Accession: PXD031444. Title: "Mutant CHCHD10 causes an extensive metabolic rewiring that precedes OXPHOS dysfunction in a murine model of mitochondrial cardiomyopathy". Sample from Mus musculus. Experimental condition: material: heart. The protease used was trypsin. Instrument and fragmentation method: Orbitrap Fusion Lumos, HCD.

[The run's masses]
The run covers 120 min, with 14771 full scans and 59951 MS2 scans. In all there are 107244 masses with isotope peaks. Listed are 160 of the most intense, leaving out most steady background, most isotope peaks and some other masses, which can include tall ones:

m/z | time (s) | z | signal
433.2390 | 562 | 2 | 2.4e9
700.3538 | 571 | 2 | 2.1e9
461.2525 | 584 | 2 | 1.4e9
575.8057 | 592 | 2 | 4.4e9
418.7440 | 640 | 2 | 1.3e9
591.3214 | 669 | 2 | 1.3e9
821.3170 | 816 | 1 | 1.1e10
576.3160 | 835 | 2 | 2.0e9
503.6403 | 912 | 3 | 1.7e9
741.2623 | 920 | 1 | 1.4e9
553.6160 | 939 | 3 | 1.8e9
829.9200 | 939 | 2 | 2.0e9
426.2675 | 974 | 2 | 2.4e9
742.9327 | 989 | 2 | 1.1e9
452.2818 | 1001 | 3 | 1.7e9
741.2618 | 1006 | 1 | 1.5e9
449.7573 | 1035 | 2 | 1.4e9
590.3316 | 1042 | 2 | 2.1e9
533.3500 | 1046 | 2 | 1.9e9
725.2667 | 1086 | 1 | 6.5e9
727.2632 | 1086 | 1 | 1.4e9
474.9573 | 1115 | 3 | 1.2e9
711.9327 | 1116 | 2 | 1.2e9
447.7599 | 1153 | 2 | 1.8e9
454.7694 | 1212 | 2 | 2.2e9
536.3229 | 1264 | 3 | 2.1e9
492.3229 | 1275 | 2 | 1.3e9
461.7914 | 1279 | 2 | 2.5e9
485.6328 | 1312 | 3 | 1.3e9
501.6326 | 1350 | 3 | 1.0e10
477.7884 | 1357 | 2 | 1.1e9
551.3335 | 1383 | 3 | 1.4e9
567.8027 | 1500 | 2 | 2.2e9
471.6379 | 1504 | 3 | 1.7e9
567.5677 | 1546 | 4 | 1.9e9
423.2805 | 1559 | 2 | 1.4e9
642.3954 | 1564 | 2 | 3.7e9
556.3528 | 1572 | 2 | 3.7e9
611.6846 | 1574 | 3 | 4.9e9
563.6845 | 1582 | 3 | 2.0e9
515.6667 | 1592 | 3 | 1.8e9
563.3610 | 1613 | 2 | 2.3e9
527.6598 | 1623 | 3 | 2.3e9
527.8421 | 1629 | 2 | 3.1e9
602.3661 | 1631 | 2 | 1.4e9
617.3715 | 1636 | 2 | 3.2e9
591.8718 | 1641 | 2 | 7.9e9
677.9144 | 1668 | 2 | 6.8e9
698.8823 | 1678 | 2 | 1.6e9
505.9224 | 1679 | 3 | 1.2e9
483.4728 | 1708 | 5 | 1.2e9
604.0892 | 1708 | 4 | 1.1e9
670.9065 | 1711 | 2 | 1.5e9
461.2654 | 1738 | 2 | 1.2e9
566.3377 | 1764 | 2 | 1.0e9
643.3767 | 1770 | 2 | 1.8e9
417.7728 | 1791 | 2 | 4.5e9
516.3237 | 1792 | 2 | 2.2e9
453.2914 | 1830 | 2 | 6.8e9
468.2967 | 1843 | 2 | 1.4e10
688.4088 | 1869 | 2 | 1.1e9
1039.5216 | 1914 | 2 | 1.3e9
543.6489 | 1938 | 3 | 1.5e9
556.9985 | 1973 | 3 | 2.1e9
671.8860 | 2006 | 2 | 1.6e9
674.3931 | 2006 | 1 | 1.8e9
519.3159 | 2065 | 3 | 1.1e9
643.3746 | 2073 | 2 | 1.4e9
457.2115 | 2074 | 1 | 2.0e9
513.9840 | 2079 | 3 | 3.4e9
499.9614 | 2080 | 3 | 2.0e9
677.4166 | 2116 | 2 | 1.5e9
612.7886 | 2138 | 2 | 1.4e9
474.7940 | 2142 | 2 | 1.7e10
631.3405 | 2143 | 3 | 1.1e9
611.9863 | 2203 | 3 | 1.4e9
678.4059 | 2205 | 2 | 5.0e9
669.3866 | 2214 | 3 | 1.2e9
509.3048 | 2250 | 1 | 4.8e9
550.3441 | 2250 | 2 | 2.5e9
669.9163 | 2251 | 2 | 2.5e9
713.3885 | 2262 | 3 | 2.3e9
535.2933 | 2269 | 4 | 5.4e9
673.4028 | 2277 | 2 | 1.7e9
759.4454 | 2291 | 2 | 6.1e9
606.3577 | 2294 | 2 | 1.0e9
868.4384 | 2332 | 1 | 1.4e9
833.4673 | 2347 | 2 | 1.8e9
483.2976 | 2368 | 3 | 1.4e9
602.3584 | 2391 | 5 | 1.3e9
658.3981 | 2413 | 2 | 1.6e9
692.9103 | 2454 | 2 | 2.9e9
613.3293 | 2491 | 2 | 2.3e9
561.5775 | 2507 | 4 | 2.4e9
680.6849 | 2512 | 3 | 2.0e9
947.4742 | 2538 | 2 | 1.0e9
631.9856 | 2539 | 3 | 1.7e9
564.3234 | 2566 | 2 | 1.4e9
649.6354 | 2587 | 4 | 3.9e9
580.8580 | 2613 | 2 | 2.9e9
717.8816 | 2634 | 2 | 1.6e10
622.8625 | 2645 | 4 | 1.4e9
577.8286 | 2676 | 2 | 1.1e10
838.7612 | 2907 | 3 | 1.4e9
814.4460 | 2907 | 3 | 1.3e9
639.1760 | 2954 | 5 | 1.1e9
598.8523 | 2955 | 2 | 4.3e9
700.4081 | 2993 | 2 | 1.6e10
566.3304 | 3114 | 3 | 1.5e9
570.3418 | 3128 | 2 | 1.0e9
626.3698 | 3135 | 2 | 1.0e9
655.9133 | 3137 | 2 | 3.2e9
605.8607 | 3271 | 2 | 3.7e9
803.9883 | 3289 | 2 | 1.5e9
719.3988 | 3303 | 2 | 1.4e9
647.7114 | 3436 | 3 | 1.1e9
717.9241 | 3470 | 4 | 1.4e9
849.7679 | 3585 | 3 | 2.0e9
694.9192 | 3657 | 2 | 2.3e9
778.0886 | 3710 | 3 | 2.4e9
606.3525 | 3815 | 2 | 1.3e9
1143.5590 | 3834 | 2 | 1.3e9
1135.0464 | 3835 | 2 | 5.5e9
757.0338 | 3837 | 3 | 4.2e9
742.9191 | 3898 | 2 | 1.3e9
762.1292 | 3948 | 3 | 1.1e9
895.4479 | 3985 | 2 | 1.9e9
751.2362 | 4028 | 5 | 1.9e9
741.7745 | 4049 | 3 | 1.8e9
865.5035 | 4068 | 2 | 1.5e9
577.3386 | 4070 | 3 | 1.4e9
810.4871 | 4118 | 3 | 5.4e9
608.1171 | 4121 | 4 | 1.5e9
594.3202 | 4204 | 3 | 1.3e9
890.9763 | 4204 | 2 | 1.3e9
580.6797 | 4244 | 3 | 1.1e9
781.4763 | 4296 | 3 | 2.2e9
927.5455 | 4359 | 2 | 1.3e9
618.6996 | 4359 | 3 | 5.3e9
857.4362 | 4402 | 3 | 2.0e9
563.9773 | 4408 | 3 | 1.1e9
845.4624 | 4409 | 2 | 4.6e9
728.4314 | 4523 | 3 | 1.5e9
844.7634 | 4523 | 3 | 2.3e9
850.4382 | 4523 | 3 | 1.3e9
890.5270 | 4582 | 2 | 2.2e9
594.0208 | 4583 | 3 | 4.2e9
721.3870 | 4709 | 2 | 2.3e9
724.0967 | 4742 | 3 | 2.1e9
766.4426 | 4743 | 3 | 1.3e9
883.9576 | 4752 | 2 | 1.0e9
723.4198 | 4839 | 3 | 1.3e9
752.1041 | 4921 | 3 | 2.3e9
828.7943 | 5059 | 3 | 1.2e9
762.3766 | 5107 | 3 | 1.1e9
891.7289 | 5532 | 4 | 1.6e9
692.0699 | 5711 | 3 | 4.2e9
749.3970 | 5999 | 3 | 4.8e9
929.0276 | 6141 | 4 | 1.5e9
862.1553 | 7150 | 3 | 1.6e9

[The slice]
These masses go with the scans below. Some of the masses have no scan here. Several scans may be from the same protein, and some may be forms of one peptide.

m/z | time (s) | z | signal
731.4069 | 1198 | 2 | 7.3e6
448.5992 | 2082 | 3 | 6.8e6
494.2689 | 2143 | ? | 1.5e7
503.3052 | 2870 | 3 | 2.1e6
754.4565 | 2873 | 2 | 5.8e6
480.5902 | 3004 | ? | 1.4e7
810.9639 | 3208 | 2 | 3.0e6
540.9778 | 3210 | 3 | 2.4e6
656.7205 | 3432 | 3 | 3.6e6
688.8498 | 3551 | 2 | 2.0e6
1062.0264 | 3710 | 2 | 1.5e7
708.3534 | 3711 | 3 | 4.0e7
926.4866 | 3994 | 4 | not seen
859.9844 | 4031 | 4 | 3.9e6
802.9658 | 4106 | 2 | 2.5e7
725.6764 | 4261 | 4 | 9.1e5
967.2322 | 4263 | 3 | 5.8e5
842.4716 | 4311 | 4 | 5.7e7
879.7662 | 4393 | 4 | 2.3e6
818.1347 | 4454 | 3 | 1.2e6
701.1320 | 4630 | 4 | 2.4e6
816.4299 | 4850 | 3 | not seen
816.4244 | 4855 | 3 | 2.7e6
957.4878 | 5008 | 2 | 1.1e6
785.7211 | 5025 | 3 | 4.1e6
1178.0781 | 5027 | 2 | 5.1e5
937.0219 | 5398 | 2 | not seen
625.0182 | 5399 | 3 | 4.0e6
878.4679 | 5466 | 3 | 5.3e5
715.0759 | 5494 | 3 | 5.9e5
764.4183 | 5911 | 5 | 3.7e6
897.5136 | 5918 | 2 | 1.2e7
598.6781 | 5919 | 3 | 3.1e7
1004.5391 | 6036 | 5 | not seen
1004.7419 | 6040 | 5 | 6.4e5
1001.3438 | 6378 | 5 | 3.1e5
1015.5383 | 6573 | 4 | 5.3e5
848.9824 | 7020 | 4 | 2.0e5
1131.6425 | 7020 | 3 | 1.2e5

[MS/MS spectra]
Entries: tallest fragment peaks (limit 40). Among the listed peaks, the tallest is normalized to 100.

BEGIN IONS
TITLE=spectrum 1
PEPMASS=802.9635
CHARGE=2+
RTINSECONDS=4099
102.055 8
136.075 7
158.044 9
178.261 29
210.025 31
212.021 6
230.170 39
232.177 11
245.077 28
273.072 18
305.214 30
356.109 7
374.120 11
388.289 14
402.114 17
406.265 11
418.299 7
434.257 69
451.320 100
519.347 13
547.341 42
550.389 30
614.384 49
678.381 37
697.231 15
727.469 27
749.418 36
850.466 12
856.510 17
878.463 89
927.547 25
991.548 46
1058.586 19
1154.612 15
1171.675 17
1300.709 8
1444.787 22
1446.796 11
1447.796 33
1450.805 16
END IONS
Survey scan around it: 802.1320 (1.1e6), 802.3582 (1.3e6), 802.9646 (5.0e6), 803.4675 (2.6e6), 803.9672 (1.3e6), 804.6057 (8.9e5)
Putative peptide: [TMTpro]-EIMAEIYK[TMTpro]
Conf.: 0.99
Other possibilities: none
Peak annotations:
y1: 451.320
y2: 614.384
y3: 727.469
y4: 856.510
y5: 927.547
y6: 1058.586
y7: 1171.675
b1: 434.257
b2: 547.341
b3: 678.381
b4: 749.418
b5: 878.463
b6: 991.548
b7: 1154.612
a1: 406.265
a2: 519.347
a5: 850.466
E immonium: 102.055
Y immonium: 136.075
cleaved tag: 305.214

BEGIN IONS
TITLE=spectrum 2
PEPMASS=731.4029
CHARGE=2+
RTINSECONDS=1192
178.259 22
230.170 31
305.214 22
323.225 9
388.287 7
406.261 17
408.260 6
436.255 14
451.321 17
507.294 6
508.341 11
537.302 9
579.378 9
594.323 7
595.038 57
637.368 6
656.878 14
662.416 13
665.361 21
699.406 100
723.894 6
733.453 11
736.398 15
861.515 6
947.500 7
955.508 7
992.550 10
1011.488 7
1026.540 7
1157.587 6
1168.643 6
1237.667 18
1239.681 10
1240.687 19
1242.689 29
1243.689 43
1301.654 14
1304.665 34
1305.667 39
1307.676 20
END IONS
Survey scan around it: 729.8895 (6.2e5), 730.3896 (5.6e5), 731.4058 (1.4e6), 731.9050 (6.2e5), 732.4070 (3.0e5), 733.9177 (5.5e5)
Putative peptide: [TMTpro]-MASSSGEGK[TMTpro]
Conf.: 0.90
Other possibilities: none
Peak annotations:
y1: 451.321
y2: 508.341
y7: 955.508
y8: 1026.540
b1: 436.255
b2: 507.294
b3: 594.323
b8: 1011.488
a1: 408.260
cleaved tag: 305.214

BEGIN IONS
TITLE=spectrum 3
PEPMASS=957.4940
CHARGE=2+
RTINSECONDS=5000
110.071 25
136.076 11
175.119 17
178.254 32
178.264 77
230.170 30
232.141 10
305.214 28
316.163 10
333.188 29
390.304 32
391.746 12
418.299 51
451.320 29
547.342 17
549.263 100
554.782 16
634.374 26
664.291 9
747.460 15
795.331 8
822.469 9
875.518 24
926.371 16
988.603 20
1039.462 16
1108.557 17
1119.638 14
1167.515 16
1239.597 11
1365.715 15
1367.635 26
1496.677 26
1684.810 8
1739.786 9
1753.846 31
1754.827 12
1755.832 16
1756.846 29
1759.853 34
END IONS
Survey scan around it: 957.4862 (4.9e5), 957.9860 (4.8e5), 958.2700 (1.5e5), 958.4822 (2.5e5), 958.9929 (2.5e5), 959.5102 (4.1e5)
Putative peptide: [TMTpro]-IESIQLMMDSETGR
Conf.: 0.90
Other possibilities: none
Peak annotations:
y1: 175.119
y2: 232.141
y3: 333.188
y5: 549.263
y6: 664.291
y7: 795.331
y8: 926.371
y9: 1039.462
y10: 1167.515
y12: 1367.635
y13: 1496.677
b1: 418.299
b2: 547.342
b3: 634.374
b4: 747.460
b5: 875.518
b6: 988.603
b7: 1119.638
b9: 1365.715
y3-NH3: 316.163
a1: 390.304
cleaved tag: 305.214

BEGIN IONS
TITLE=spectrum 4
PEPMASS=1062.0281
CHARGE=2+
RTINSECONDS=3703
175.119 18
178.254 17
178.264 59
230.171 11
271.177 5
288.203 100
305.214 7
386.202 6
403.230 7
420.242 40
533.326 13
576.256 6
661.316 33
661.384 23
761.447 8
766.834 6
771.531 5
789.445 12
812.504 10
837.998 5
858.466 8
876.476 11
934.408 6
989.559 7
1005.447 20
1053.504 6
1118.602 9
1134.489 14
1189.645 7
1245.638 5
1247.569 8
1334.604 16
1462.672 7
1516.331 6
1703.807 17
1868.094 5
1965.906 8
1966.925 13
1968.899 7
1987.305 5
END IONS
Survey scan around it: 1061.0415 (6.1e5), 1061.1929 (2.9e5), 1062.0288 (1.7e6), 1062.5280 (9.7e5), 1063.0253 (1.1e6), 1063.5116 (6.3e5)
Putative peptide: [TMTpro]-DLQQSIEAASDEEDLR
Conf.: 0.99
Other possibilities: none
Peak annotations:
y1: 175.119
y2: 288.203
y3: 403.230
y5: 661.316
y8: 934.408
y9: 1005.447
y10: 1134.489
y11: 1247.569
y12: 1334.604
y13: 1462.672
y15: 1703.807
b1: 420.242
b2: 533.326
b3: 661.384
b4: 789.445
b5: 876.476
b6: 989.559
b7: 1118.602
b8: 1189.645
y2-NH3: 271.177
y3-NH3: 386.202
b5-H2O: 858.466
a4: 761.447
precursor-NH3^2+: 1053.504
cleaved tag: 305.214

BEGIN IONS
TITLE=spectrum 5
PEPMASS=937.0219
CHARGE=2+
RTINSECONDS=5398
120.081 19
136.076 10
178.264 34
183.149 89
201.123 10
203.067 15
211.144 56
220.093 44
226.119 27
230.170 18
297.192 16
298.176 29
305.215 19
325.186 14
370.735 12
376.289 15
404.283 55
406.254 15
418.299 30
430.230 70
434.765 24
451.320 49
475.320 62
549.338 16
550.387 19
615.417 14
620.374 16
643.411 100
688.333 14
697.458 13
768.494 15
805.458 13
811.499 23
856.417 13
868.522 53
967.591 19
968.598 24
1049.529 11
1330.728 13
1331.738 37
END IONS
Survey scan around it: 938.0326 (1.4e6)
Putative peptide: [TMTpro]-VAPAPAGVFTDIPISN
Conf.: 0.99
Other possibilities: none
Peak annotations:
y2: 220.093
y4: 430.230
b1: 404.283
b2: 475.320
b4: 643.411
b6: 811.499
b7: 868.522
b8: 967.591
b11: 1330.728
y2-NH3: 203.067
a1: 376.289
a4: 615.417
int. IP-CO: 183.149
int. IS: 201.123
int. IP: 211.144
int. PAG: 226.119
int. PIS: 298.176
int. PAGV: 325.186
F immonium: 120.081
cleaved tag: 305.215

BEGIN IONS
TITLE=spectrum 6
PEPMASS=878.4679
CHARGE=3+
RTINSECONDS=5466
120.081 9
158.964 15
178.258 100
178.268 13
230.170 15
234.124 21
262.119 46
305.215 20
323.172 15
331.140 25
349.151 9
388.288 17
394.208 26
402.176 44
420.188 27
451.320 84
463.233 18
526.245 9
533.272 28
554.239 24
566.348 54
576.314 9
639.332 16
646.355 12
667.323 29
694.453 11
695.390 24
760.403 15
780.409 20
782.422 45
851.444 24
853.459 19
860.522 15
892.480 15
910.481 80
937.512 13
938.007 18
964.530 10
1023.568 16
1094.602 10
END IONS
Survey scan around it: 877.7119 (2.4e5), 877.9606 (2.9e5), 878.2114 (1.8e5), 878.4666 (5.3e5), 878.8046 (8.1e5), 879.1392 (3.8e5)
Putative peptide: NFSAIINPPQAC[Carbamidomethyl]ILAIGASEDK[TMTpro]
Conf.: 0.99
Other possibilities: none
Peak annotations:
y1: 451.320
y2: 566.348
y3: 695.390
y4: 782.422
y5: 853.459
y6: 910.481
y7: 1023.568
y8: 1094.602
y15^2+: 937.512
b2: 262.119
b3: 349.151
b4: 420.188
b5: 533.272
b6: 646.355
b7: 760.403
b3-H2O: 331.140
b4-H2O: 402.176
a2: 234.124
int. PPQ: 323.172
int. PPQA: 394.208
int. PPQAC[Carbamidomethyl]: 554.239
int. PPQAC[Carbamidomethyl]I: 667.323
F immonium: 120.081
cleaved tag: 305.215
y15^2+ iso1: 938.007

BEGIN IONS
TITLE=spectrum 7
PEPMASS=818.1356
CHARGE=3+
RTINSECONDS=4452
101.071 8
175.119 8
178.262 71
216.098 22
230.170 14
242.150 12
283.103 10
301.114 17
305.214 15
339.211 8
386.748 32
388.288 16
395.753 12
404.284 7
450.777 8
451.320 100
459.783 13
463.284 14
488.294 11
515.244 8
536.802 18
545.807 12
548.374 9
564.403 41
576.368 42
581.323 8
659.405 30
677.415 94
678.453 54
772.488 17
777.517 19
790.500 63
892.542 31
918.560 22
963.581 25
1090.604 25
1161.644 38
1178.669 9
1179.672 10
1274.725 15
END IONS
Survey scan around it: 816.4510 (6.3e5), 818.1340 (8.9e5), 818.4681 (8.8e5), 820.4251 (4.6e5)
Putative peptide: [TMTpro]-GTLTLQGDALSQADVNLK[TMTpro]
Conf.: 0.99
Other possibilities: none
Peak annotations:
y1: 451.320
y2: 564.403
y3: 678.453
y4: 777.517
y5: 892.542
y6: 963.581
y8: 1178.669
b2: 463.284
b3: 576.368
b4: 677.415
b5: 790.500
b6: 918.560
b8: 1090.604
b9: 1161.644
b10: 1274.725
y8-NH3^2+: 581.323
b4-H2O: 659.405
b5-H2O: 772.488
a3: 548.374
int. SQ: 216.098
int. LQ: 242.150
int. QGD: 301.114
Q immonium: 101.071
cleaved tag: 305.214
y8 iso1: 1179.672

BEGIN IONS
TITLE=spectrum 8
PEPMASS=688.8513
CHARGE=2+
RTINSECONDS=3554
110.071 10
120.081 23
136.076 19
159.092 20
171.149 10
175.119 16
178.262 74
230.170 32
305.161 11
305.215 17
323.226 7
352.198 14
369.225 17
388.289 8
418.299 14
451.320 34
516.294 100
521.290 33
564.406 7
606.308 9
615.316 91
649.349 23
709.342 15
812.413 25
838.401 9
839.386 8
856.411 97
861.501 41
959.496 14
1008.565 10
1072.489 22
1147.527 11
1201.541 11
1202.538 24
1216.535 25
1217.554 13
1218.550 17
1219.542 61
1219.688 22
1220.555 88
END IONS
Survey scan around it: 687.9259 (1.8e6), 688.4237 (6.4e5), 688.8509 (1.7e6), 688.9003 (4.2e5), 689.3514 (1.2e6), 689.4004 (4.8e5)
Putative peptide: [TMTpro]-TDQYWGRF
Conf.: 0.99
Other possibilities: none
Peak annotations:
y6: 856.411
b2: 521.290
b3: 649.349
b4: 812.413
b7^2+: 606.308
y2-NH3: 305.161
y6-NH3: 839.386
F immonium: 120.081
Y immonium: 136.076
W immonium: 159.092
cleaved tag: 305.215

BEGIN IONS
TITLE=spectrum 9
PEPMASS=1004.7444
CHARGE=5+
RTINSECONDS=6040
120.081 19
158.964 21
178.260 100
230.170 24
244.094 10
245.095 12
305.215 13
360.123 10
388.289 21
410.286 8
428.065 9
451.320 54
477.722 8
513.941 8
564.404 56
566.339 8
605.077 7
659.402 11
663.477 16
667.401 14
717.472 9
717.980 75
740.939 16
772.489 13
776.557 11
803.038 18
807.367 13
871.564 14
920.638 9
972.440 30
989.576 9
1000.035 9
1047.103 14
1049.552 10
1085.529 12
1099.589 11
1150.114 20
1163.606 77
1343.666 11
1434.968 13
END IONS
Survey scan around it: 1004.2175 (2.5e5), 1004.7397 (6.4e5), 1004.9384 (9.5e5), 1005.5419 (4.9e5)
Putative peptide: [TMTpro]-C[Carbamidomethyl]SEGSFLLTTFPRPVTVEPM[Oxidation]DQLDDEEGLPEK[TMTpro]LVIK[TMTpro] via the M+1 peak
Conf.: 0.75
Other possibilities: [TMTpro]-C[Carbamidomethyl]SEGSFLLTTFPRPVTVEP[Oxidation]MDQLDDEEGLPEK[TMTpro]LVIK[TMTpro] via the M+1 peak (prob. 0.10)
Positional isomers that this scan does not fully resolve.
Peak annotations for the leading candidate:
y1: 451.320
y2: 564.404
y3: 663.477
y4: 776.557
y7^2+: 717.980
y9^2+: 803.038
y13^2+: 1047.103
b6: 972.440
b7: 1085.529
b16^2+: 1049.552
b18^2+: 1163.606
b5-H2O: 807.367
int. DQ: 244.094
int. PM[Oxidation]: 245.095
int. PM[Oxidation]D: 360.123
int. PEK[TMTpro]: 659.402
int. LPEK[TMTpro]: 772.489
F immonium: 120.081
cleaved tag: 305.215

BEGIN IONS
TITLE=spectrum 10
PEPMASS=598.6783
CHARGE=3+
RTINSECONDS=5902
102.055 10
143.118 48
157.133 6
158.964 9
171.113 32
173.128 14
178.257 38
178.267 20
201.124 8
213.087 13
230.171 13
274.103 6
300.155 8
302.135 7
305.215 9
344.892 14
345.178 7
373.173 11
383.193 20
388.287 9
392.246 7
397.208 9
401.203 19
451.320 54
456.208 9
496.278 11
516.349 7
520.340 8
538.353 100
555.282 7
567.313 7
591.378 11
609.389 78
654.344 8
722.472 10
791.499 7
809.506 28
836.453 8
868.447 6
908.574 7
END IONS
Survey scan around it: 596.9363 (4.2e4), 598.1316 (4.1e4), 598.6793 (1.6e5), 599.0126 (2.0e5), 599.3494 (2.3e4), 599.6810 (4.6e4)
Putative peptide: GLETIASDVVSLASK[TMTpro]
Conf.: 0.99
Other possibilities: none
Peak annotations:
y1: 451.320
y2: 538.353
y3: 609.389
y4: 722.472
y5: 809.506
y6: 908.574
b2: 171.113
b3: 300.155
b4: 401.203
y2-H2O: 520.340
y3-H2O: 591.378
y5-H2O: 791.499
b4-H2O: 383.193
b5-H2O: 496.278
b6-H2O: 567.313
b7-H2O: 654.344
b9-H2O: 868.447
a2: 143.118
int. SL-CO: 173.128
int. SL: 201.124
int. ASD: 274.103
int. SDV: 302.135
int. ASDV: 373.173
E immonium: 102.055
cleaved tag: 305.215

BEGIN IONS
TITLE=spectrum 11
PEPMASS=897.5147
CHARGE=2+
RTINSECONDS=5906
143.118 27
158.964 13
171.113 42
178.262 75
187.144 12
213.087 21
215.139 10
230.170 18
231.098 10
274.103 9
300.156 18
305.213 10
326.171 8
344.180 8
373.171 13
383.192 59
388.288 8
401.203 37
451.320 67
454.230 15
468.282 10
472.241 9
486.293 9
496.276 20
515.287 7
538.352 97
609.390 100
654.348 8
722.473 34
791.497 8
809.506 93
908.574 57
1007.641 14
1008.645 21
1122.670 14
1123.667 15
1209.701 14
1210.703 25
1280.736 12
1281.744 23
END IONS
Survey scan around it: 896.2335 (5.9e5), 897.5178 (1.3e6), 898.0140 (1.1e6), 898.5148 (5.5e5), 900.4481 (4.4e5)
Same neutral mass as scan 10, at another charge and at about the same time. Recurring here: scan 10's b3, b4, y1, y2, y3, y4, y5 and y6.
Putative peptide: GLETIASDVVSLASK[TMTpro]
Conf.: 0.99
Other possibilities: none
Peak annotations:
y1: 451.320
y2: 538.352
y3: 609.390
y4: 722.473
y5: 809.506
y6: 908.574
y7: 1007.641
y8: 1122.670
y9: 1209.701
y10: 1280.736
b2: 171.113
b3: 300.156
b4: 401.203
y5-H2O: 791.497
b4-H2O: 383.192
b5-H2O: 496.276
b7-H2O: 654.348
a2: 143.118
int. TI-CO: 187.144
int. ET-H2O: 213.087
int. TI: 215.139
int. ET: 231.098
int. ASD: 274.103
int. LET-H2O: 326.171
int. LET: 344.180
int. ASDV: 373.171
cleaved tag: 305.213
y8 iso1: 1123.667

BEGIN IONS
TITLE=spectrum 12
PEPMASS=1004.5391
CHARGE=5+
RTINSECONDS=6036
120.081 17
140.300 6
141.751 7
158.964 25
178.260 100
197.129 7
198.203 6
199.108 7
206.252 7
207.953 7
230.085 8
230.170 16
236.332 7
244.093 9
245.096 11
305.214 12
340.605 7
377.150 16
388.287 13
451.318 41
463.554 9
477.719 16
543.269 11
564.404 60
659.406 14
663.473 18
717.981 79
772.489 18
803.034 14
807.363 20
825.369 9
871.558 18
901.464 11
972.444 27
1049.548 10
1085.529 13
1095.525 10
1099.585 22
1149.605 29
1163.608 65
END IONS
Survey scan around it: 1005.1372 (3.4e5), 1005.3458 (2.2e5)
Putative peptide: [TMTpro]-C[Carbamidomethyl]SEGSFLLTTFPRPVTVEPM[Oxidation]DQLDDEEGLPEK[TMTpro]LVIK[TMTpro]
Conf.: 0.90
Other possibilities: none
Peak annotations:
y1: 451.318
y2: 564.404
y3: 663.473
y7^2+: 717.981
y9^2+: 803.034
b5: 825.369
b6: 972.444
b7: 1085.529
b16^2+: 1049.548
b18^2+: 1163.608
b5-H2O: 807.363
int. PV: 197.129
int. DQ: 244.093
int. PM[Oxidation]: 245.096
int. PEK[TMTpro]: 659.406
int. LPEK[TMTpro]: 772.489
int. PEK[TMTpro]LV: 871.558
F immonium: 120.081
cleaved tag: 305.214

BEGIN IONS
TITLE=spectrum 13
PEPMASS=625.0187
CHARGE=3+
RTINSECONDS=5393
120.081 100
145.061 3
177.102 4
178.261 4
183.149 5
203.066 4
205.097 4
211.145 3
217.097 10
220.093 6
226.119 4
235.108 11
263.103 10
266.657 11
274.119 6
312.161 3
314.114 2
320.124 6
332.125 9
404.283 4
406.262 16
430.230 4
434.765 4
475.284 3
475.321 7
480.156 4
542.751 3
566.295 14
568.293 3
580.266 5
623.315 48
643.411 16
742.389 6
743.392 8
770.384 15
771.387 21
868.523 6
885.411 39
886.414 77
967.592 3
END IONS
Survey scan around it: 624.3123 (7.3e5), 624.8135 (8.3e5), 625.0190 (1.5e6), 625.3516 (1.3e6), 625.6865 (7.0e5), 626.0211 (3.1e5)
Same neutral mass as scan 5, in a different charge state and at about the same time. Recurring here: scan 5's b1, b2, b4, b7, b8, y2 and y4.
Putative peptide: [TMTpro]-VAPAPAGVFTDIPISN
Conf.: 0.90
Other possibilities: none
Peak annotations:
y2: 220.093
y4: 430.230
b1: 404.283
b2: 475.321
b4: 643.411
b7: 868.523
b8: 967.592
y2-NH3: 203.066
int. PAG: 226.119
F immonium: 120.081

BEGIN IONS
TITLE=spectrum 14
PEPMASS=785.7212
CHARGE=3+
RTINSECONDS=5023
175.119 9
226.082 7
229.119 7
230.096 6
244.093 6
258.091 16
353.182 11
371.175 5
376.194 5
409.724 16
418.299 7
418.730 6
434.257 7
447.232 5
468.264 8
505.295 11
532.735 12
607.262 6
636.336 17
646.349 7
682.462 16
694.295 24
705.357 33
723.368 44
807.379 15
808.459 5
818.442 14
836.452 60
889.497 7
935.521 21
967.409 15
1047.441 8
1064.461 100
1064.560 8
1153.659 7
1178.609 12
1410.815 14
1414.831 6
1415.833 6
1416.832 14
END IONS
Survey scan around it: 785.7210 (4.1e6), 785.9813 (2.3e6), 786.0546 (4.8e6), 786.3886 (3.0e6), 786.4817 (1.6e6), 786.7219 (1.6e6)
Putative peptide: [TMTpro]-EAMSLVENLPC[Carbamidomethyl]ISC[Carbamidomethyl]ASNR
Conf.: 0.99
Other possibilities: none
Peak annotations:
y1: 175.119
y3: 376.194
y4: 447.232
y5: 607.262
y6: 694.295
y7: 807.379
y8: 967.409
y9: 1064.461
y9^2+: 532.735
b1: 434.257
b2: 505.295
b3: 636.336
b4: 723.368
b5: 836.452
b6: 935.521
b7: 1064.560
b8: 1178.609
y9-NH3: 1047.441
b4-H2O: 705.357
b5-H2O: 818.442
a5: 808.459
int. EN-H2O: 226.082
int. VE: 229.119
int. PC[Carbamidomethyl]-CO: 230.096
int. EN: 244.093
int. PC[Carbamidomethyl]: 258.091
int. LPC[Carbamidomethyl]: 371.175

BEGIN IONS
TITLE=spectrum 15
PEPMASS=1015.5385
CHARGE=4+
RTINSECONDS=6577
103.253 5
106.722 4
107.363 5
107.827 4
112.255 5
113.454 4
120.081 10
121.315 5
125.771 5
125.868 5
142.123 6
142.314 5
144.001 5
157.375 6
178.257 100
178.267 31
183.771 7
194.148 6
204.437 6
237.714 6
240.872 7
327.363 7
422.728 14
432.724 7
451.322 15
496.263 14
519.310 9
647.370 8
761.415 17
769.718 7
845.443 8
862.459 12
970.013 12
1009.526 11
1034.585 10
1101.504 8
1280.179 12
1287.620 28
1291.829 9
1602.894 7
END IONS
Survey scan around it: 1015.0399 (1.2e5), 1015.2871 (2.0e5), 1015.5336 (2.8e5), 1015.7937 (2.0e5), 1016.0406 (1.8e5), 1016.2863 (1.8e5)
Putative peptide: [TMTpro]-DVQNTFYDIVAEFGPMEHTQAVDYVK[TMTpro]K[TMTpro] via the M+2 peak
Conf.: 0.85
Other possibilities: [TMTpro]-DVQNTFYDIVAEFGPMEHTQ[Deamidated]AVDYVK[TMTpro]K[TMTpro] via the M+1 peak (prob. 0.05)
Deamidation and a 13C precursor both add about 1 Da.
Peak annotations for the leading candidate:
y1: 451.322
b2: 519.310
b3: 647.370
b4: 761.415
b5: 862.459
b6: 1009.526
b8: 1287.620
b5-NH3: 845.443
F immonium: 120.081

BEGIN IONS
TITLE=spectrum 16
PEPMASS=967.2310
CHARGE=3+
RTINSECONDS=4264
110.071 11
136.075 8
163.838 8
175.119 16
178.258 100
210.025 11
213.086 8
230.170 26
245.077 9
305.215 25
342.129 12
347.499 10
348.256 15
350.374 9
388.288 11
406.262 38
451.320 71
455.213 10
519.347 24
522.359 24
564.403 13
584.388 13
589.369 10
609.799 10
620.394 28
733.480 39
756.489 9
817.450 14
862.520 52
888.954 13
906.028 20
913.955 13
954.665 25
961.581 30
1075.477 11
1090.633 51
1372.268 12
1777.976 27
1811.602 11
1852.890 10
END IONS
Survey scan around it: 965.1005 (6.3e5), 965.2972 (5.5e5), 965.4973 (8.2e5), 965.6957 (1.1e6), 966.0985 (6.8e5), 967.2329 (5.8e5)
Putative peptide: [TMTpro]-TITLEVEPSDTIENVK[TMTpro]AK[TMTpro]
Conf.: 0.99
Other possibilities: none
Peak annotations:
y1: 451.320
y2: 522.359
y3: 954.665
y5^2+: 584.388
b1: 406.262
b2: 519.347
b3: 620.394
b4: 733.480
b5: 862.520
b6: 961.581
b7: 1090.633
int. EVEP: 455.213
cleaved tag: 305.215

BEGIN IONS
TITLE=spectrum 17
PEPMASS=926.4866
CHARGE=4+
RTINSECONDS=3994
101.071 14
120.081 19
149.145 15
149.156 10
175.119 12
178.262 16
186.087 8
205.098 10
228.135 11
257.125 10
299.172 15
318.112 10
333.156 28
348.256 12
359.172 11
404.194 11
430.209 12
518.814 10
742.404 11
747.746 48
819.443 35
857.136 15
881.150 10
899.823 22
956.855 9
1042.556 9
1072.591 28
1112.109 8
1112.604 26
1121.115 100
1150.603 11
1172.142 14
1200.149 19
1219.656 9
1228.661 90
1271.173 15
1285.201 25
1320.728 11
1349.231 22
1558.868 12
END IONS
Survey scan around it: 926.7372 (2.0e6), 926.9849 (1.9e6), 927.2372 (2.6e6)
Putative peptide: FGQAATMEGIGAIGGTPPAFNRPAPGAEFAPNK[TMTpro]R
Conf.: 0.90
Other possibilities: none
Peak annotations:
y1: 175.119
y6^2+: 518.814
y12: 1558.868
y17^2+: 1072.591
y18^2+: 1121.115
y18^3+: 747.746
y20^2+: 1200.149
y21^2+: 1228.661
y21^3+: 819.443
y22^2+: 1285.201
y22^3+: 857.136
y23^2+: 1320.728
y24^2+: 1349.231
y24^3+: 899.823
b2: 205.098
b3: 333.156
b4: 404.194
y18-H2O^2+: 1112.109
y18-NH3^2+: 1112.604
int. GQ: 186.087
int. GIG: 228.135
int. GQA: 257.125
int. GIGA: 299.172
int. MEG: 318.112
int. PAFN: 430.209
Q immonium: 101.071
F immonium: 120.081

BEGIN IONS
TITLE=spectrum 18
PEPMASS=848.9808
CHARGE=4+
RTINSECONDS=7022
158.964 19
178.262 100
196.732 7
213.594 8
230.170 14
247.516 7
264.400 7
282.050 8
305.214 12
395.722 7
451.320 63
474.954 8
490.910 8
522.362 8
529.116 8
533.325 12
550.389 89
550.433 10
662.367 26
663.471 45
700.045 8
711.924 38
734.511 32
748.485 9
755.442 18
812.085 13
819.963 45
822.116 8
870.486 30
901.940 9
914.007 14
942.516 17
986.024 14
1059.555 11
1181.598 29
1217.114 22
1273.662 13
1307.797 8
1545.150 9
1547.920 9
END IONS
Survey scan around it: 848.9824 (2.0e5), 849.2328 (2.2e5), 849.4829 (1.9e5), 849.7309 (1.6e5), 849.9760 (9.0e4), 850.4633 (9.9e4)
Putative peptide: [TMTpro]-DIEQSIK[TMTpro]SETSGSFEDALLAIVK[TMTpro]
Conf.: 0.99
Other possibilities: none
Peak annotations:
y1: 451.320
y2: 550.389
y3: 663.471
y4: 734.511
b2: 533.325
b3: 662.367
b7^2+: 711.924
b8^2+: 755.442
b9^2+: 819.963
b10^2+: 870.486
b11^2+: 914.007
b12^2+: 942.516
b13^2+: 986.024
b14^2+: 1059.555
b16^2+: 1181.598
b17^2+: 1217.114
b18^2+: 1273.662
cleaved tag: 305.214

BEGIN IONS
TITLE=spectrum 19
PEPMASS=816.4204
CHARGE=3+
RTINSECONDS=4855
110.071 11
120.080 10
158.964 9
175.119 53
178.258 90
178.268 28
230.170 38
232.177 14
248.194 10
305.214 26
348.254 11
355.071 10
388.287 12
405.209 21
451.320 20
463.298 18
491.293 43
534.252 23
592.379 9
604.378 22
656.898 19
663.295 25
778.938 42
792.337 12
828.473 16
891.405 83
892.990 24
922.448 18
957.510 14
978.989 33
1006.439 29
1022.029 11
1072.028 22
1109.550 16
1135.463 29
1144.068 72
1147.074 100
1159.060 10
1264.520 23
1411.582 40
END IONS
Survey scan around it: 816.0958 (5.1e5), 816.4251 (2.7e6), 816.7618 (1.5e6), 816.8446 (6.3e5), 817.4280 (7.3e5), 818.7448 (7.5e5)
Putative peptide: [TMTpro]-WIK[TMTpro]FEEDVEEETER
Conf.: 0.90
Other possibilities: none
Peak annotations:
y1: 175.119
y3: 405.209
y4: 534.252
y5: 663.295
y6: 792.337
y7: 891.405
y8: 1006.439
y10: 1264.520
y11: 1411.582
y12^2+: 922.448
y13^2+: 978.989
b1: 491.293
b2: 604.378
b4^2+: 592.379
b5^2+: 656.898
b7^2+: 778.938
b8^2+: 828.473
b9^2+: 892.990
b10^2+: 957.510
b11^2+: 1022.029
a1: 463.298
F immonium: 120.080
cleaved tag: 305.214

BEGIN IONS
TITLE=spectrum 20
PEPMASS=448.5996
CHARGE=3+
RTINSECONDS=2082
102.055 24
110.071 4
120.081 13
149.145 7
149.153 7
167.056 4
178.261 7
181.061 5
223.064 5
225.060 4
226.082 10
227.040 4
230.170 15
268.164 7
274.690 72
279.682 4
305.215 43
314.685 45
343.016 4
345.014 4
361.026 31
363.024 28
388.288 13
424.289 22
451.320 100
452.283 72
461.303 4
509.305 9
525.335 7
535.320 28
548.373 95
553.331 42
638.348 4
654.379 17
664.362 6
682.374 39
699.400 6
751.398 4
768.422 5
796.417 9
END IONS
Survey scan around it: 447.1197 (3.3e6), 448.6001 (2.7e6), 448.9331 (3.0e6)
Putative peptide: [TMTpro]-SPYSGPK[TMTpro]
Conf.: 0.65
Other possibilities: none of these (prob. 0.35)
Peak annotations:
y1: 451.320
y2: 548.373
y2^2+: 274.690
b5: 796.417
a2: 461.303
a5: 768.422
cleaved tag: 305.215

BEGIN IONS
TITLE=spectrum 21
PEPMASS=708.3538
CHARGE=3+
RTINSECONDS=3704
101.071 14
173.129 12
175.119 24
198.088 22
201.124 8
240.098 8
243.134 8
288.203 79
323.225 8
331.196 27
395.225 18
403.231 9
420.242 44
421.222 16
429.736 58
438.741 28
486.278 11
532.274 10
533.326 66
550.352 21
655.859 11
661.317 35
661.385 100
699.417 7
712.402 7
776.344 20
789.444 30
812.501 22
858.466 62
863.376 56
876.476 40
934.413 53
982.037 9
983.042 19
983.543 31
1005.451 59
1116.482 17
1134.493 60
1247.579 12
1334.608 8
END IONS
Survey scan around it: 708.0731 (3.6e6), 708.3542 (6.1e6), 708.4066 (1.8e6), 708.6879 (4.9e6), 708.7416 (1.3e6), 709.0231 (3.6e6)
The same neutral mass as scan 4, in a different charge state and at about the same time. The peaks in common include that scan's y2, y3, y5, y8, y9, y10, y11 and y12.
Putative peptide: [TMTpro]-DLQQSIEAASDEEDLR
Conf.: 0.99
Other possibilities: none
Peak annotations:
y1: 175.119
y2: 288.203
y3: 403.231
y4: 532.274
y5: 661.317
y6: 776.344
y7: 863.376
y8: 934.413
y9: 1005.451
y10: 1134.493
y11: 1247.579
y12: 1334.608
b1: 420.242
b2: 533.326
b3: 661.385
b4: 789.444
b5: 876.476
y10-H2O: 1116.482
b5-H2O: 858.466
int. SI-CO: 173.129
int. SI: 201.124
int. IE: 243.134
Q immonium: 101.071

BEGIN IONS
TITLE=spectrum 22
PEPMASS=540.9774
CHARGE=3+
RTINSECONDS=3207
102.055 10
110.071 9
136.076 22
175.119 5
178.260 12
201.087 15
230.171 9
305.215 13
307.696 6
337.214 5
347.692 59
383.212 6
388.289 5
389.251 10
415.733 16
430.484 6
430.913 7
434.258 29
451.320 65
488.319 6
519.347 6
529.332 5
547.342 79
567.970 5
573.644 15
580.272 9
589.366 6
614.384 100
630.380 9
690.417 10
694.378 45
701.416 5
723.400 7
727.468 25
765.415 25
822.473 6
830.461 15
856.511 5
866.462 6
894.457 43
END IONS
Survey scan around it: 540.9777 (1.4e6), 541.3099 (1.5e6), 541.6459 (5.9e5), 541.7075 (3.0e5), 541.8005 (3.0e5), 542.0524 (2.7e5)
Against scan 1, the neutral mass is about 16.00 Da heavier. The peaks in common include that scan's b1, b2, y1, y2, y3 and y4. Shifted by that mass: that scan's b3 to 694.378, b4 to 765.415, b5 to 894.457.
Putative peptide: [TMTpro]-EIM[Oxidation]AEIYK[TMTpro]
Conf.: 0.99
Other possibilities: none
Peak annotations:
y1: 451.320
y2: 614.384
y2^2+: 307.696
y3: 727.468
y4: 856.511
b1: 434.258
b2: 547.342
b3: 694.378
b4: 765.415
b5: 894.457
b2-H2O: 529.332
b3-CH4SO: 630.380
b4-CH4SO: 701.416
b5-CH4SO: 830.461
a2: 519.347
a5: 866.462
int. AE: 201.087
E immonium: 102.055
Y immonium: 136.076
cleaved tag: 305.215

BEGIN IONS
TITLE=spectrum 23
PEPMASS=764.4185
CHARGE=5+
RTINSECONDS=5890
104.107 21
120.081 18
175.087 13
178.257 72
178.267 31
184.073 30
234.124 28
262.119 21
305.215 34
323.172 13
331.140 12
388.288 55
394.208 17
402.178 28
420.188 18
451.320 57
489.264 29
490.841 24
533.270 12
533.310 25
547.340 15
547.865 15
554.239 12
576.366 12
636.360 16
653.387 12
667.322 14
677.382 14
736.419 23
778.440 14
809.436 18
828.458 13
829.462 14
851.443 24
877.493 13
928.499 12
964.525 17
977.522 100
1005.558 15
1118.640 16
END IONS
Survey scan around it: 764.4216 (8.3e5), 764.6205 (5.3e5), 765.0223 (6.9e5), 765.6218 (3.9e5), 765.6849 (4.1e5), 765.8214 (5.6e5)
Compared with scan 6, this peptide measures about 1184.67 Da heavier. Recurring here: scan 6's b2, b4, b5 and y1.
Putative peptide: NFSAIINPPQAC[Carbamidomethyl]ILAIGASEDK[TMTpro]LIPADNEK[TMTpro]
Conf.: 0.60
Other possibilities: none of these (prob. 0.40)
Peak annotations:
y1: 451.320
y4: 809.436
y6: 977.522
y6^2+: 489.264
b2: 262.119
b4: 420.188
b5: 533.270
y3-NH3: 677.382
b3-H2O: 331.140
b4-H2O: 402.178
a2: 234.124
int. PPQ: 323.172
int. PPQA: 394.208
int. PPQAC[Carbamidomethyl]: 554.239
int. PPQAC[Carbamidomethyl]I: 667.322
F immonium: 120.081
cleaved tag: 305.215

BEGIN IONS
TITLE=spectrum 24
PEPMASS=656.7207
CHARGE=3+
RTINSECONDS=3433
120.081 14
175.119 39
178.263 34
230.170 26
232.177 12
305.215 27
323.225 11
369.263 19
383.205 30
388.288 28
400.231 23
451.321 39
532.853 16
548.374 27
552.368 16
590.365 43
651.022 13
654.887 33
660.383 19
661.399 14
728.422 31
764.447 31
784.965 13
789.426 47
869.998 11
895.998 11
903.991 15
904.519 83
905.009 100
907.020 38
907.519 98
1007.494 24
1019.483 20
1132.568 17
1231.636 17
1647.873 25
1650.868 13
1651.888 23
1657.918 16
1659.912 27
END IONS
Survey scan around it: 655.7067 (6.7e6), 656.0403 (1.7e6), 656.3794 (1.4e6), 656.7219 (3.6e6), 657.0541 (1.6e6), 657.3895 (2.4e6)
Putative peptide: [TMTpro]-K[TMTpro]VIDDEFLPQR
Conf.: 0.99
Other possibilities: none
Peak annotations:
y1: 175.119
y3: 400.231
y5: 660.383
y6: 789.426
y8: 1019.483
y9: 1132.568
y10: 1231.636
b1^2+: 369.263
b4^2+: 532.853
b5^2+: 590.365
b6^2+: 654.887
b7^2+: 728.422
b8^2+: 784.965
y3-NH3: 383.205
F immonium: 120.081
cleaved tag: 305.215

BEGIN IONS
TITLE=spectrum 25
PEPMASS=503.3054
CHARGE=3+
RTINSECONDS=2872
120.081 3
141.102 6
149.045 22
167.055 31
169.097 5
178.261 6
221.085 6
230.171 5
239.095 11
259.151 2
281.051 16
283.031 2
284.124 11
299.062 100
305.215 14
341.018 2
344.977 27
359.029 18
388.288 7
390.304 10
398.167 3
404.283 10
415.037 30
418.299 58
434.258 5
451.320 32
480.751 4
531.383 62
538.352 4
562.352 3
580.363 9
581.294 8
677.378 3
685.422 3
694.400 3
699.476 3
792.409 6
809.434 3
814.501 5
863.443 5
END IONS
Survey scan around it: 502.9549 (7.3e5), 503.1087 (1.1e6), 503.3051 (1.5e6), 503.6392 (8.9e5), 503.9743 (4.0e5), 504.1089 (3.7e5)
Putative peptide: [TMTpro]-LIPADNEK[TMTpro]
Conf.: 0.99
Other possibilities: none
Peak annotations:
y1: 451.320
y2: 580.363
y3: 694.400
y4: 809.434
b1: 418.299
b2: 531.383
b4: 699.476
b5: 814.501
y2-H2O: 562.352
y3-NH3: 677.378
y4-NH3: 792.409
y5-NH3: 863.443
y6-NH3^2+: 480.751
a1: 390.304
int. PAD: 284.124
int. PADN: 398.167
cleaved tag: 305.215

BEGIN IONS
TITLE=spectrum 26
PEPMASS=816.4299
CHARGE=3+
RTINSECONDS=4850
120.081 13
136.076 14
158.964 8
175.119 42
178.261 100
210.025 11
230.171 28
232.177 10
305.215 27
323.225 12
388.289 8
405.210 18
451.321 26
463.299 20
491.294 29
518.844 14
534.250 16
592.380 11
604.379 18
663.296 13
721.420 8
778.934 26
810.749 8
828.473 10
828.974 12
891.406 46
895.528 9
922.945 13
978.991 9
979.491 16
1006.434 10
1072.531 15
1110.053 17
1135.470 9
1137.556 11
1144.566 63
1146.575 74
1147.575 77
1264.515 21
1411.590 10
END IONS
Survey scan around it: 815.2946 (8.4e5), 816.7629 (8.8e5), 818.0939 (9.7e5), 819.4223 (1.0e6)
The same precursor as scan 19 and at about the same time. The peaks in common include that scan's y3, y4, y5, y7, y8, y10, y11 and y13^2+.
Putative peptide: [TMTpro]-WIK[TMTpro]FEEDVEEETER
Conf.: 0.90
Other possibilities: none
Peak annotations:
y1: 175.119
y3: 405.210
y4: 534.250
y5: 663.296
y7: 891.406
y8: 1006.434
y9: 1135.470
y10: 1264.515
y11: 1411.590
y13^2+: 978.991
b1: 491.294
b2: 604.379
b3^2+: 518.844
b4^2+: 592.380
b6^2+: 721.420
b7^2+: 778.934
b8^2+: 828.473
a1: 463.299
precursor-NH3^3+: 810.749
F immonium: 120.081
cleaved tag: 305.215
b8^2+ iso1: 828.974
y13^2+ iso1: 979.491

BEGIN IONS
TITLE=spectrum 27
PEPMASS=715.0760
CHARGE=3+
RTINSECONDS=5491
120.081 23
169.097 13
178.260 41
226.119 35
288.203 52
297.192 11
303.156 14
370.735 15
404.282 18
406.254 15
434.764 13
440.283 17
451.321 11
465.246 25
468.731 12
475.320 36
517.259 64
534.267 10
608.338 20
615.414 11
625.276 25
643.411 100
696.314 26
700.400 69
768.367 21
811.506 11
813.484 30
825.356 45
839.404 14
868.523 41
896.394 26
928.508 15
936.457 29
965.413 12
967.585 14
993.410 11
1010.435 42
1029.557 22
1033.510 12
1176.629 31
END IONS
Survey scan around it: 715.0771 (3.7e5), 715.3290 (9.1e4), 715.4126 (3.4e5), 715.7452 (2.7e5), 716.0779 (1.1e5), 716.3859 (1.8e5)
Relative to scan 13, the neutral mass is about 270.17 Da heavier. Shared peaks include that scan's b1, b2, b4, b7 and b8. Moved by the same mass: that scan's y4 to 700.400 (y6 here).
Putative peptide: [TMTpro]-VAPAPAGVFTDIPISN[Deamidated]IR
Conf.: 0.98
Other possibilities: none
Peak annotations:
y2: 288.203
y6: 700.400
y7: 813.484
y8: 928.508
y9: 1029.557
y10: 1176.629
b1: 404.282
b2: 475.320
b4: 643.411
b6: 811.506
b7: 868.523
b8: 967.585
a4: 615.414
int. AP: 169.097
int. PAG: 226.119
F immonium: 120.081

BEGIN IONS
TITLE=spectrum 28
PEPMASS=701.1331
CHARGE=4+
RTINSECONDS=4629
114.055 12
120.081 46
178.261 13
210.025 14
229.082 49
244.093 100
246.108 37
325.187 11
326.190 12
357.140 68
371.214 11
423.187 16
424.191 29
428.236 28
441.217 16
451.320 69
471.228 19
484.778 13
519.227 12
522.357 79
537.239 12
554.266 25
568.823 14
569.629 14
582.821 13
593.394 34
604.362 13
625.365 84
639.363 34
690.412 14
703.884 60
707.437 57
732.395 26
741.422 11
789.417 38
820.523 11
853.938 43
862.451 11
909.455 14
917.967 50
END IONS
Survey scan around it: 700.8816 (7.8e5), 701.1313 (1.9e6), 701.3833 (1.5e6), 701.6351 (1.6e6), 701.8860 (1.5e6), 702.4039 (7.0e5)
Putative peptide: [TMTpro]-LGEHNID[Dehydrated]VLEGNEQFINAAK[TMTpro]
Conf.: 0.85
Other possibilities: none of these (prob. 0.15)
Peak annotations:
y1: 451.320
y2: 522.357
y3: 593.394
y4: 707.437
y5: 820.523
b3: 604.362
b4: 741.422
b4^2+: 371.214
b5^2+: 428.236
b6^2+: 484.778
b8^2+: 582.821
b9^2+: 639.363
b10^2+: 703.884
b11^2+: 732.395
b12^2+: 789.417
b13^2+: 853.938
b14^2+: 917.967
y4-NH3: 690.412
b14-NH3^2+: 909.455
int. NE: 244.093
F immonium: 120.081

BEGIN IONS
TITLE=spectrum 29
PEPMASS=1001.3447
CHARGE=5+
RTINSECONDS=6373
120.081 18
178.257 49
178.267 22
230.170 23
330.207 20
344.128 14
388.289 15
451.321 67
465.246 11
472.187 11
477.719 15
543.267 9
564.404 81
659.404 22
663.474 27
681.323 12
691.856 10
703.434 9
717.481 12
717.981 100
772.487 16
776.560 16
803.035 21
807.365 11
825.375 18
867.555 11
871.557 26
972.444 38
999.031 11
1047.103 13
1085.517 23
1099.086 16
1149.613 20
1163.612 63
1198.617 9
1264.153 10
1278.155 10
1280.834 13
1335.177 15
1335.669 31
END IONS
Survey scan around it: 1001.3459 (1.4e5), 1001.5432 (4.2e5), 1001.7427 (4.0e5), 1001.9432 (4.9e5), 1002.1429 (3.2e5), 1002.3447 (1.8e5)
Against scan 12, the neutral mass is about 15.97 Da lighter. Recurring here: scan 12's b6, b7, b18^2+, y1, y2, y3, y7^2+ and y9^2+.
Putative peptide: [TMTpro]-C[Carbamidomethyl]SEGSFLLTTFPRPVTVEPMDQLDDEEGLPEK[TMTpro]LVIK[TMTpro]
Conf.: 0.99
Other possibilities: none
Peak annotations:
y1: 451.321
y2: 564.404
y3: 663.474
y4: 776.560
y7^2+: 717.981
y9^2+: 803.035
y10^2+: 867.555
y13^2+: 1047.103
b1: 465.246
b3: 681.323
b5: 825.375
b6: 972.444
b7: 1085.517
b8: 1198.617
b15^2+: 999.031
b17^2+: 1099.086
b18^2+: 1163.612
b21^2+: 1335.177
b5-H2O: 807.365
int. PMD: 344.128
int. PMDQ: 472.187
int. PEK[TMTpro]: 659.404
int. LPEK[TMTpro]: 772.487
int. PEK[TMTpro]LV: 871.557
F immonium: 120.081
b21^2+ iso1: 1335.669

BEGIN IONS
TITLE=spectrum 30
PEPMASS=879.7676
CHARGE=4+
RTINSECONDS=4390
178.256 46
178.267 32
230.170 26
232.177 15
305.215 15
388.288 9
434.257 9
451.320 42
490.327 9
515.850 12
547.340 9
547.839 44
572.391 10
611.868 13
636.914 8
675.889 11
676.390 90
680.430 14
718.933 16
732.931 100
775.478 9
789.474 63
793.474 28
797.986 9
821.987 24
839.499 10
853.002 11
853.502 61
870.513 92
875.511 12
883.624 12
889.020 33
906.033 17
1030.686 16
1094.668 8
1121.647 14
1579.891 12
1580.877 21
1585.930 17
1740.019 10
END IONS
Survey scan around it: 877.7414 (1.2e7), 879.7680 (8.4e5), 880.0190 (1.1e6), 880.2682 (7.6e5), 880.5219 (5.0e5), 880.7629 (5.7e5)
Putative peptide: [TMTpro]-ELK[TMTpro]DQELIQAPGPESELFK[TMTpro]K[TMTpro]
Conf.: 0.99
Other possibilities: none
Peak annotations:
y1: 451.320
y2: 883.624
y3: 1030.686
y3^2+: 515.850
y4^2+: 572.391
y5^2+: 636.914
y6^2+: 680.430
y8^2+: 793.474
y9^2+: 821.987
y10: 1740.019
y10^2+: 870.513
y11^2+: 906.033
b1: 434.257
b2: 547.340
b3^2+: 490.327
b4: 1094.668
b4^2+: 547.839
b5^2+: 611.868
b6^2+: 676.390
b7^2+: 732.931
b8^2+: 789.474
b9^2+: 853.502
b10^2+: 889.020
precursor-NH3^4+: 875.511
cleaved tag: 305.215

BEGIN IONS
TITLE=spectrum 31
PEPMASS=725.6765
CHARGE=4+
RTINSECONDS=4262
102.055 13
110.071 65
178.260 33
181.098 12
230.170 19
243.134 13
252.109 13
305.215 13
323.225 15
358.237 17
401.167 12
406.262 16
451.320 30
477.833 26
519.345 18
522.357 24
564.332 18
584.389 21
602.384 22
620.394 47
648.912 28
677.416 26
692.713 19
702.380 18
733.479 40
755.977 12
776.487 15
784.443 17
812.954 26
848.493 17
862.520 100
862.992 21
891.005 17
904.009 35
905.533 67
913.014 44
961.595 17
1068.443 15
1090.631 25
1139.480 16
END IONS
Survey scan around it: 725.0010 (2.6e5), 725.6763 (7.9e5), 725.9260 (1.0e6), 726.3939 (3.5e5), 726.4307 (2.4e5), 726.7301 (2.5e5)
Same neutral mass as scan 16, in a different charge state and at about the same time. Shared peaks include that scan's b3, b4, b5, b6, b7, y1, y2 and y5^2+.
Putative peptide: [TMTpro]-TITLEVEPSDTIENVK[TMTpro]AK[TMTpro]
Conf.: 0.99
Other possibilities: none
Peak annotations:
y1: 451.320
y2: 522.357
y3^2+: 477.833
y5^2+: 584.389
y6^2+: 648.912
y8^2+: 755.977
y11^2+: 905.533
b1: 406.262
b2: 519.345
b3: 620.394
b4: 733.479
b5: 862.520
b6: 961.595
b7: 1090.631
y10-NH3^2+: 848.493
b3-H2O: 602.384
int. LE: 243.134
int. PSDT: 401.167
E immonium: 102.055
cleaved tag: 305.215

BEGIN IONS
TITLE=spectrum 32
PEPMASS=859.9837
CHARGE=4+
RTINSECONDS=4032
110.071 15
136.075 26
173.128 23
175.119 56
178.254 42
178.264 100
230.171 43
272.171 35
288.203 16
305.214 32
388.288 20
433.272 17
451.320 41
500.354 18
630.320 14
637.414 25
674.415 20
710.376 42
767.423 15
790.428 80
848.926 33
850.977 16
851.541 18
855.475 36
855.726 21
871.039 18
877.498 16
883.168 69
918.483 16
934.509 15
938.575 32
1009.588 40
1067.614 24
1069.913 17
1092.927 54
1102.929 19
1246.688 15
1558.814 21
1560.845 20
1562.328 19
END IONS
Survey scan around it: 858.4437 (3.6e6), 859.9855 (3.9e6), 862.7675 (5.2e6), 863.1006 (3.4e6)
Putative peptide: [TMTpro]-QLEDGRTLSDYNIQK[TMTpro]ESTLHLVLR
Conf.: 0.90
Other possibilities: none
Peak annotations:
y1: 175.119
y2: 288.203
y4: 500.354
y5: 637.414
y7: 851.541
y8: 938.575
y9: 1067.614
y12^2+: 871.039
y14^2+: 1009.588
y20^3+: 883.168
b1: 433.272
b4: 790.428
b10^2+: 710.376
b12^2+: 848.926
precursor-H2O^4+: 855.475
precursor-NH3^4+: 855.726
H immonium: 110.071
Y immonium: 136.075
cleaved tag: 305.214

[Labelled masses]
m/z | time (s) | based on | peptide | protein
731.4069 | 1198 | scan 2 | [TMTpro]-MASSSGEGK[TMTpro] | Por
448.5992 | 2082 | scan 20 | [TMTpro]-SPYSGPK[TMTpro] (uncertain) | Rbm39, if the peptide is right
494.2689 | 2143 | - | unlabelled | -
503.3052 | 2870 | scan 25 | [TMTpro]-LIPADNEK[TMTpro] | Dlat
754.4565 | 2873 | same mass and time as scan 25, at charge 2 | [TMTpro]-LIPADNEK[TMTpro] | Dlat
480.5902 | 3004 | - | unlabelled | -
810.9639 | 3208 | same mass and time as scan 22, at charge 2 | [TMTpro]-EIM[Oxidation]AEIYK[TMTpro] | Ctsb
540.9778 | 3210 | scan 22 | [TMTpro]-EIM[Oxidation]AEIYK[TMTpro] | Ctsb
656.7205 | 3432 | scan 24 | [TMTpro]-K[TMTpro]VIDDEFLPQR | Map4
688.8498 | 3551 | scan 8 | [TMTpro]-TDQYWGRF | Ctsb
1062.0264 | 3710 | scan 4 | [TMTpro]-DLQQSIEAASDEEDLR | Pacsin3
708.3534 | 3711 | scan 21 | [TMTpro]-DLQQSIEAASDEEDLR | Pacsin3
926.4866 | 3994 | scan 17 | FGQAATMEGIGAIGGTPPAFNRPAPGAEFAPNK[TMTpro]R | Nono
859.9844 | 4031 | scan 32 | [TMTpro]-QLEDGRTLSDYNIQK[TMTpro]ESTLHLVLR | Uba52 (or a close relative)
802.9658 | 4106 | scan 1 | [TMTpro]-EIMAEIYK[TMTpro] | Ctsb
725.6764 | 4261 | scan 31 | [TMTpro]-TITLEVEPSDTIENVK[TMTpro]AK[TMTpro] | Uba52 (or a close relative)
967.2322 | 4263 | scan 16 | [TMTpro]-TITLEVEPSDTIENVK[TMTpro]AK[TMTpro] | Uba52 (or a close relative)
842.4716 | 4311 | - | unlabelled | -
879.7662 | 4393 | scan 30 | [TMTpro]-ELK[TMTpro]DQELIQAPGPESELFK[TMTpro]K[TMTpro] | Map4
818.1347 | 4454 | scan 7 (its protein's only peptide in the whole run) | [TMTpro]-GTLTLQGDALSQADVNLK[TMTpro] | Rogdi (rests on one peptide)
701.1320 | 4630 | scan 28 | [TMTpro]-LGEHNID[Dehydrated]VLEGNEQFINAAK[TMTpro] | Trypsin (P00761) of Sus scrofa, a contaminant
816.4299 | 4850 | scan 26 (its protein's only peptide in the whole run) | [TMTpro]-WIK[TMTpro]FEEDVEEETER | Slc4a3 (or a close relative) (rests on one peptide)
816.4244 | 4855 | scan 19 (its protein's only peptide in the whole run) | [TMTpro]-WIK[TMTpro]FEEDVEEETER | Slc4a3 (or a close relative) (rests on one peptide)
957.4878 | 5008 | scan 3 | [TMTpro]-IESIQLMMDSETGR | Rbm39
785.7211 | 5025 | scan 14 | [TMTpro]-EAMSLVENLPC[Carbamidomethyl]ISC[Carbamidomethyl]ASNR | Plxnb2
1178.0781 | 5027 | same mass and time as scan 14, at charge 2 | [TMTpro]-EAMSLVENLPC[Carbamidomethyl]ISC[Carbamidomethyl]ASNR | Plxnb2
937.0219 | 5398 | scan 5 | [TMTpro]-VAPAPAGVFTDIPISN | Dlat
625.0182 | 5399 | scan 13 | [TMTpro]-VAPAPAGVFTDIPISN | Dlat
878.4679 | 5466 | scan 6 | NFSAIINPPQAC[Carbamidomethyl]ILAIGASEDK[TMTpro] | Dlat
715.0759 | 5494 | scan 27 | [TMTpro]-VAPAPAGVFTDIPISN[Deamidated]IR | Dlat
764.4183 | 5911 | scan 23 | NFSAIINPPQAC[Carbamidomethyl]ILAIGASEDK[TMTpro]LIPADNEK[TMTpro] (uncertain) | Dlat, if the peptide is right
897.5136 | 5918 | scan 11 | GLETIASDVVSLASK[TMTpro] | Dlat
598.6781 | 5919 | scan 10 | GLETIASDVVSLASK[TMTpro] | Dlat
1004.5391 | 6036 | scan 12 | [TMTpro]-C[Carbamidomethyl]SEGSFLLTTFPRPVTVEPM[Oxidation]DQLDDEEGLPEK[TMTpro]LVIK[TMTpro] | Nono
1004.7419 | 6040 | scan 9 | [TMTpro]-C[Carbamidomethyl]SEGSFLLTTFPRPVTVEPM[Oxidation]DQLDDEEGLPEK[TMTpro]LVIK[TMTpro] via the M+1 peak (site uncertain) | Nono
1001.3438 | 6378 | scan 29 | [TMTpro]-C[Carbamidomethyl]SEGSFLLTTFPRPVTVEPMDQLDDEEGLPEK[TMTpro]LVIK[TMTpro] | Nono
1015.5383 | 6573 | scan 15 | [TMTpro]-DVQNTFYDIVAEFGPMEHTQAVDYVK[TMTpro]K[TMTpro] via the M+2 peak | Por
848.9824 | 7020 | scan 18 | [TMTpro]-DIEQSIK[TMTpro]SETSGSFEDALLAIVK[TMTpro] | Anxa4
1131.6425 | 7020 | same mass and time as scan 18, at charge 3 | [TMTpro]-DIEQSIK[TMTpro]SETSGSFEDALLAIVK[TMTpro] | Anxa4

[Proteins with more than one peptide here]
- Scans 1, 8 and 22: 2 peptides of Cathepsin B (Ctsb, P10605). These scans cover residues 238-245 and 332-339 of its 339 residues.
- Scans 2 and 15: 2 peptides of NADPH--cytochrome P450 reductase (Por, P37040). These scans cover residues 405-413 and 639-665 of its 678 residues.
- Scans 5, 6, 10, 11, 13, 25 and 27: 5 peptides of Dihydrolipoyllysine-residue acetyltransferase component of pyruvate dehydrogenase complex, mitochondrial (Dlat, Q8BMF4). These scans cover residues 407-424, 528-542 and 570-599 of its 642 residues. Scan 23 may belong here too.
- Scans 9, 12, 17 and 29: 2 peptides of Non-POU domain-containing octamer-binding protein (Nono, Q99K48). These scans cover residues 210-245 and 437-470 of its 473 residues.
- Scans 16, 31 and 32: 2 peptides of Ubiquitin-ribosomal protein eL40 fusion protein (Uba52, P62984). These scans cover residues 12-29 and 49-72 of its 128 residues. Each could also come from a close relative.
- Scans 24 and 30: 2 peptides of Microtubule-associated protein (Map4, A0A0G2JFH2). These scans cover residues 107-117 and 367-386 of its 1441 residues.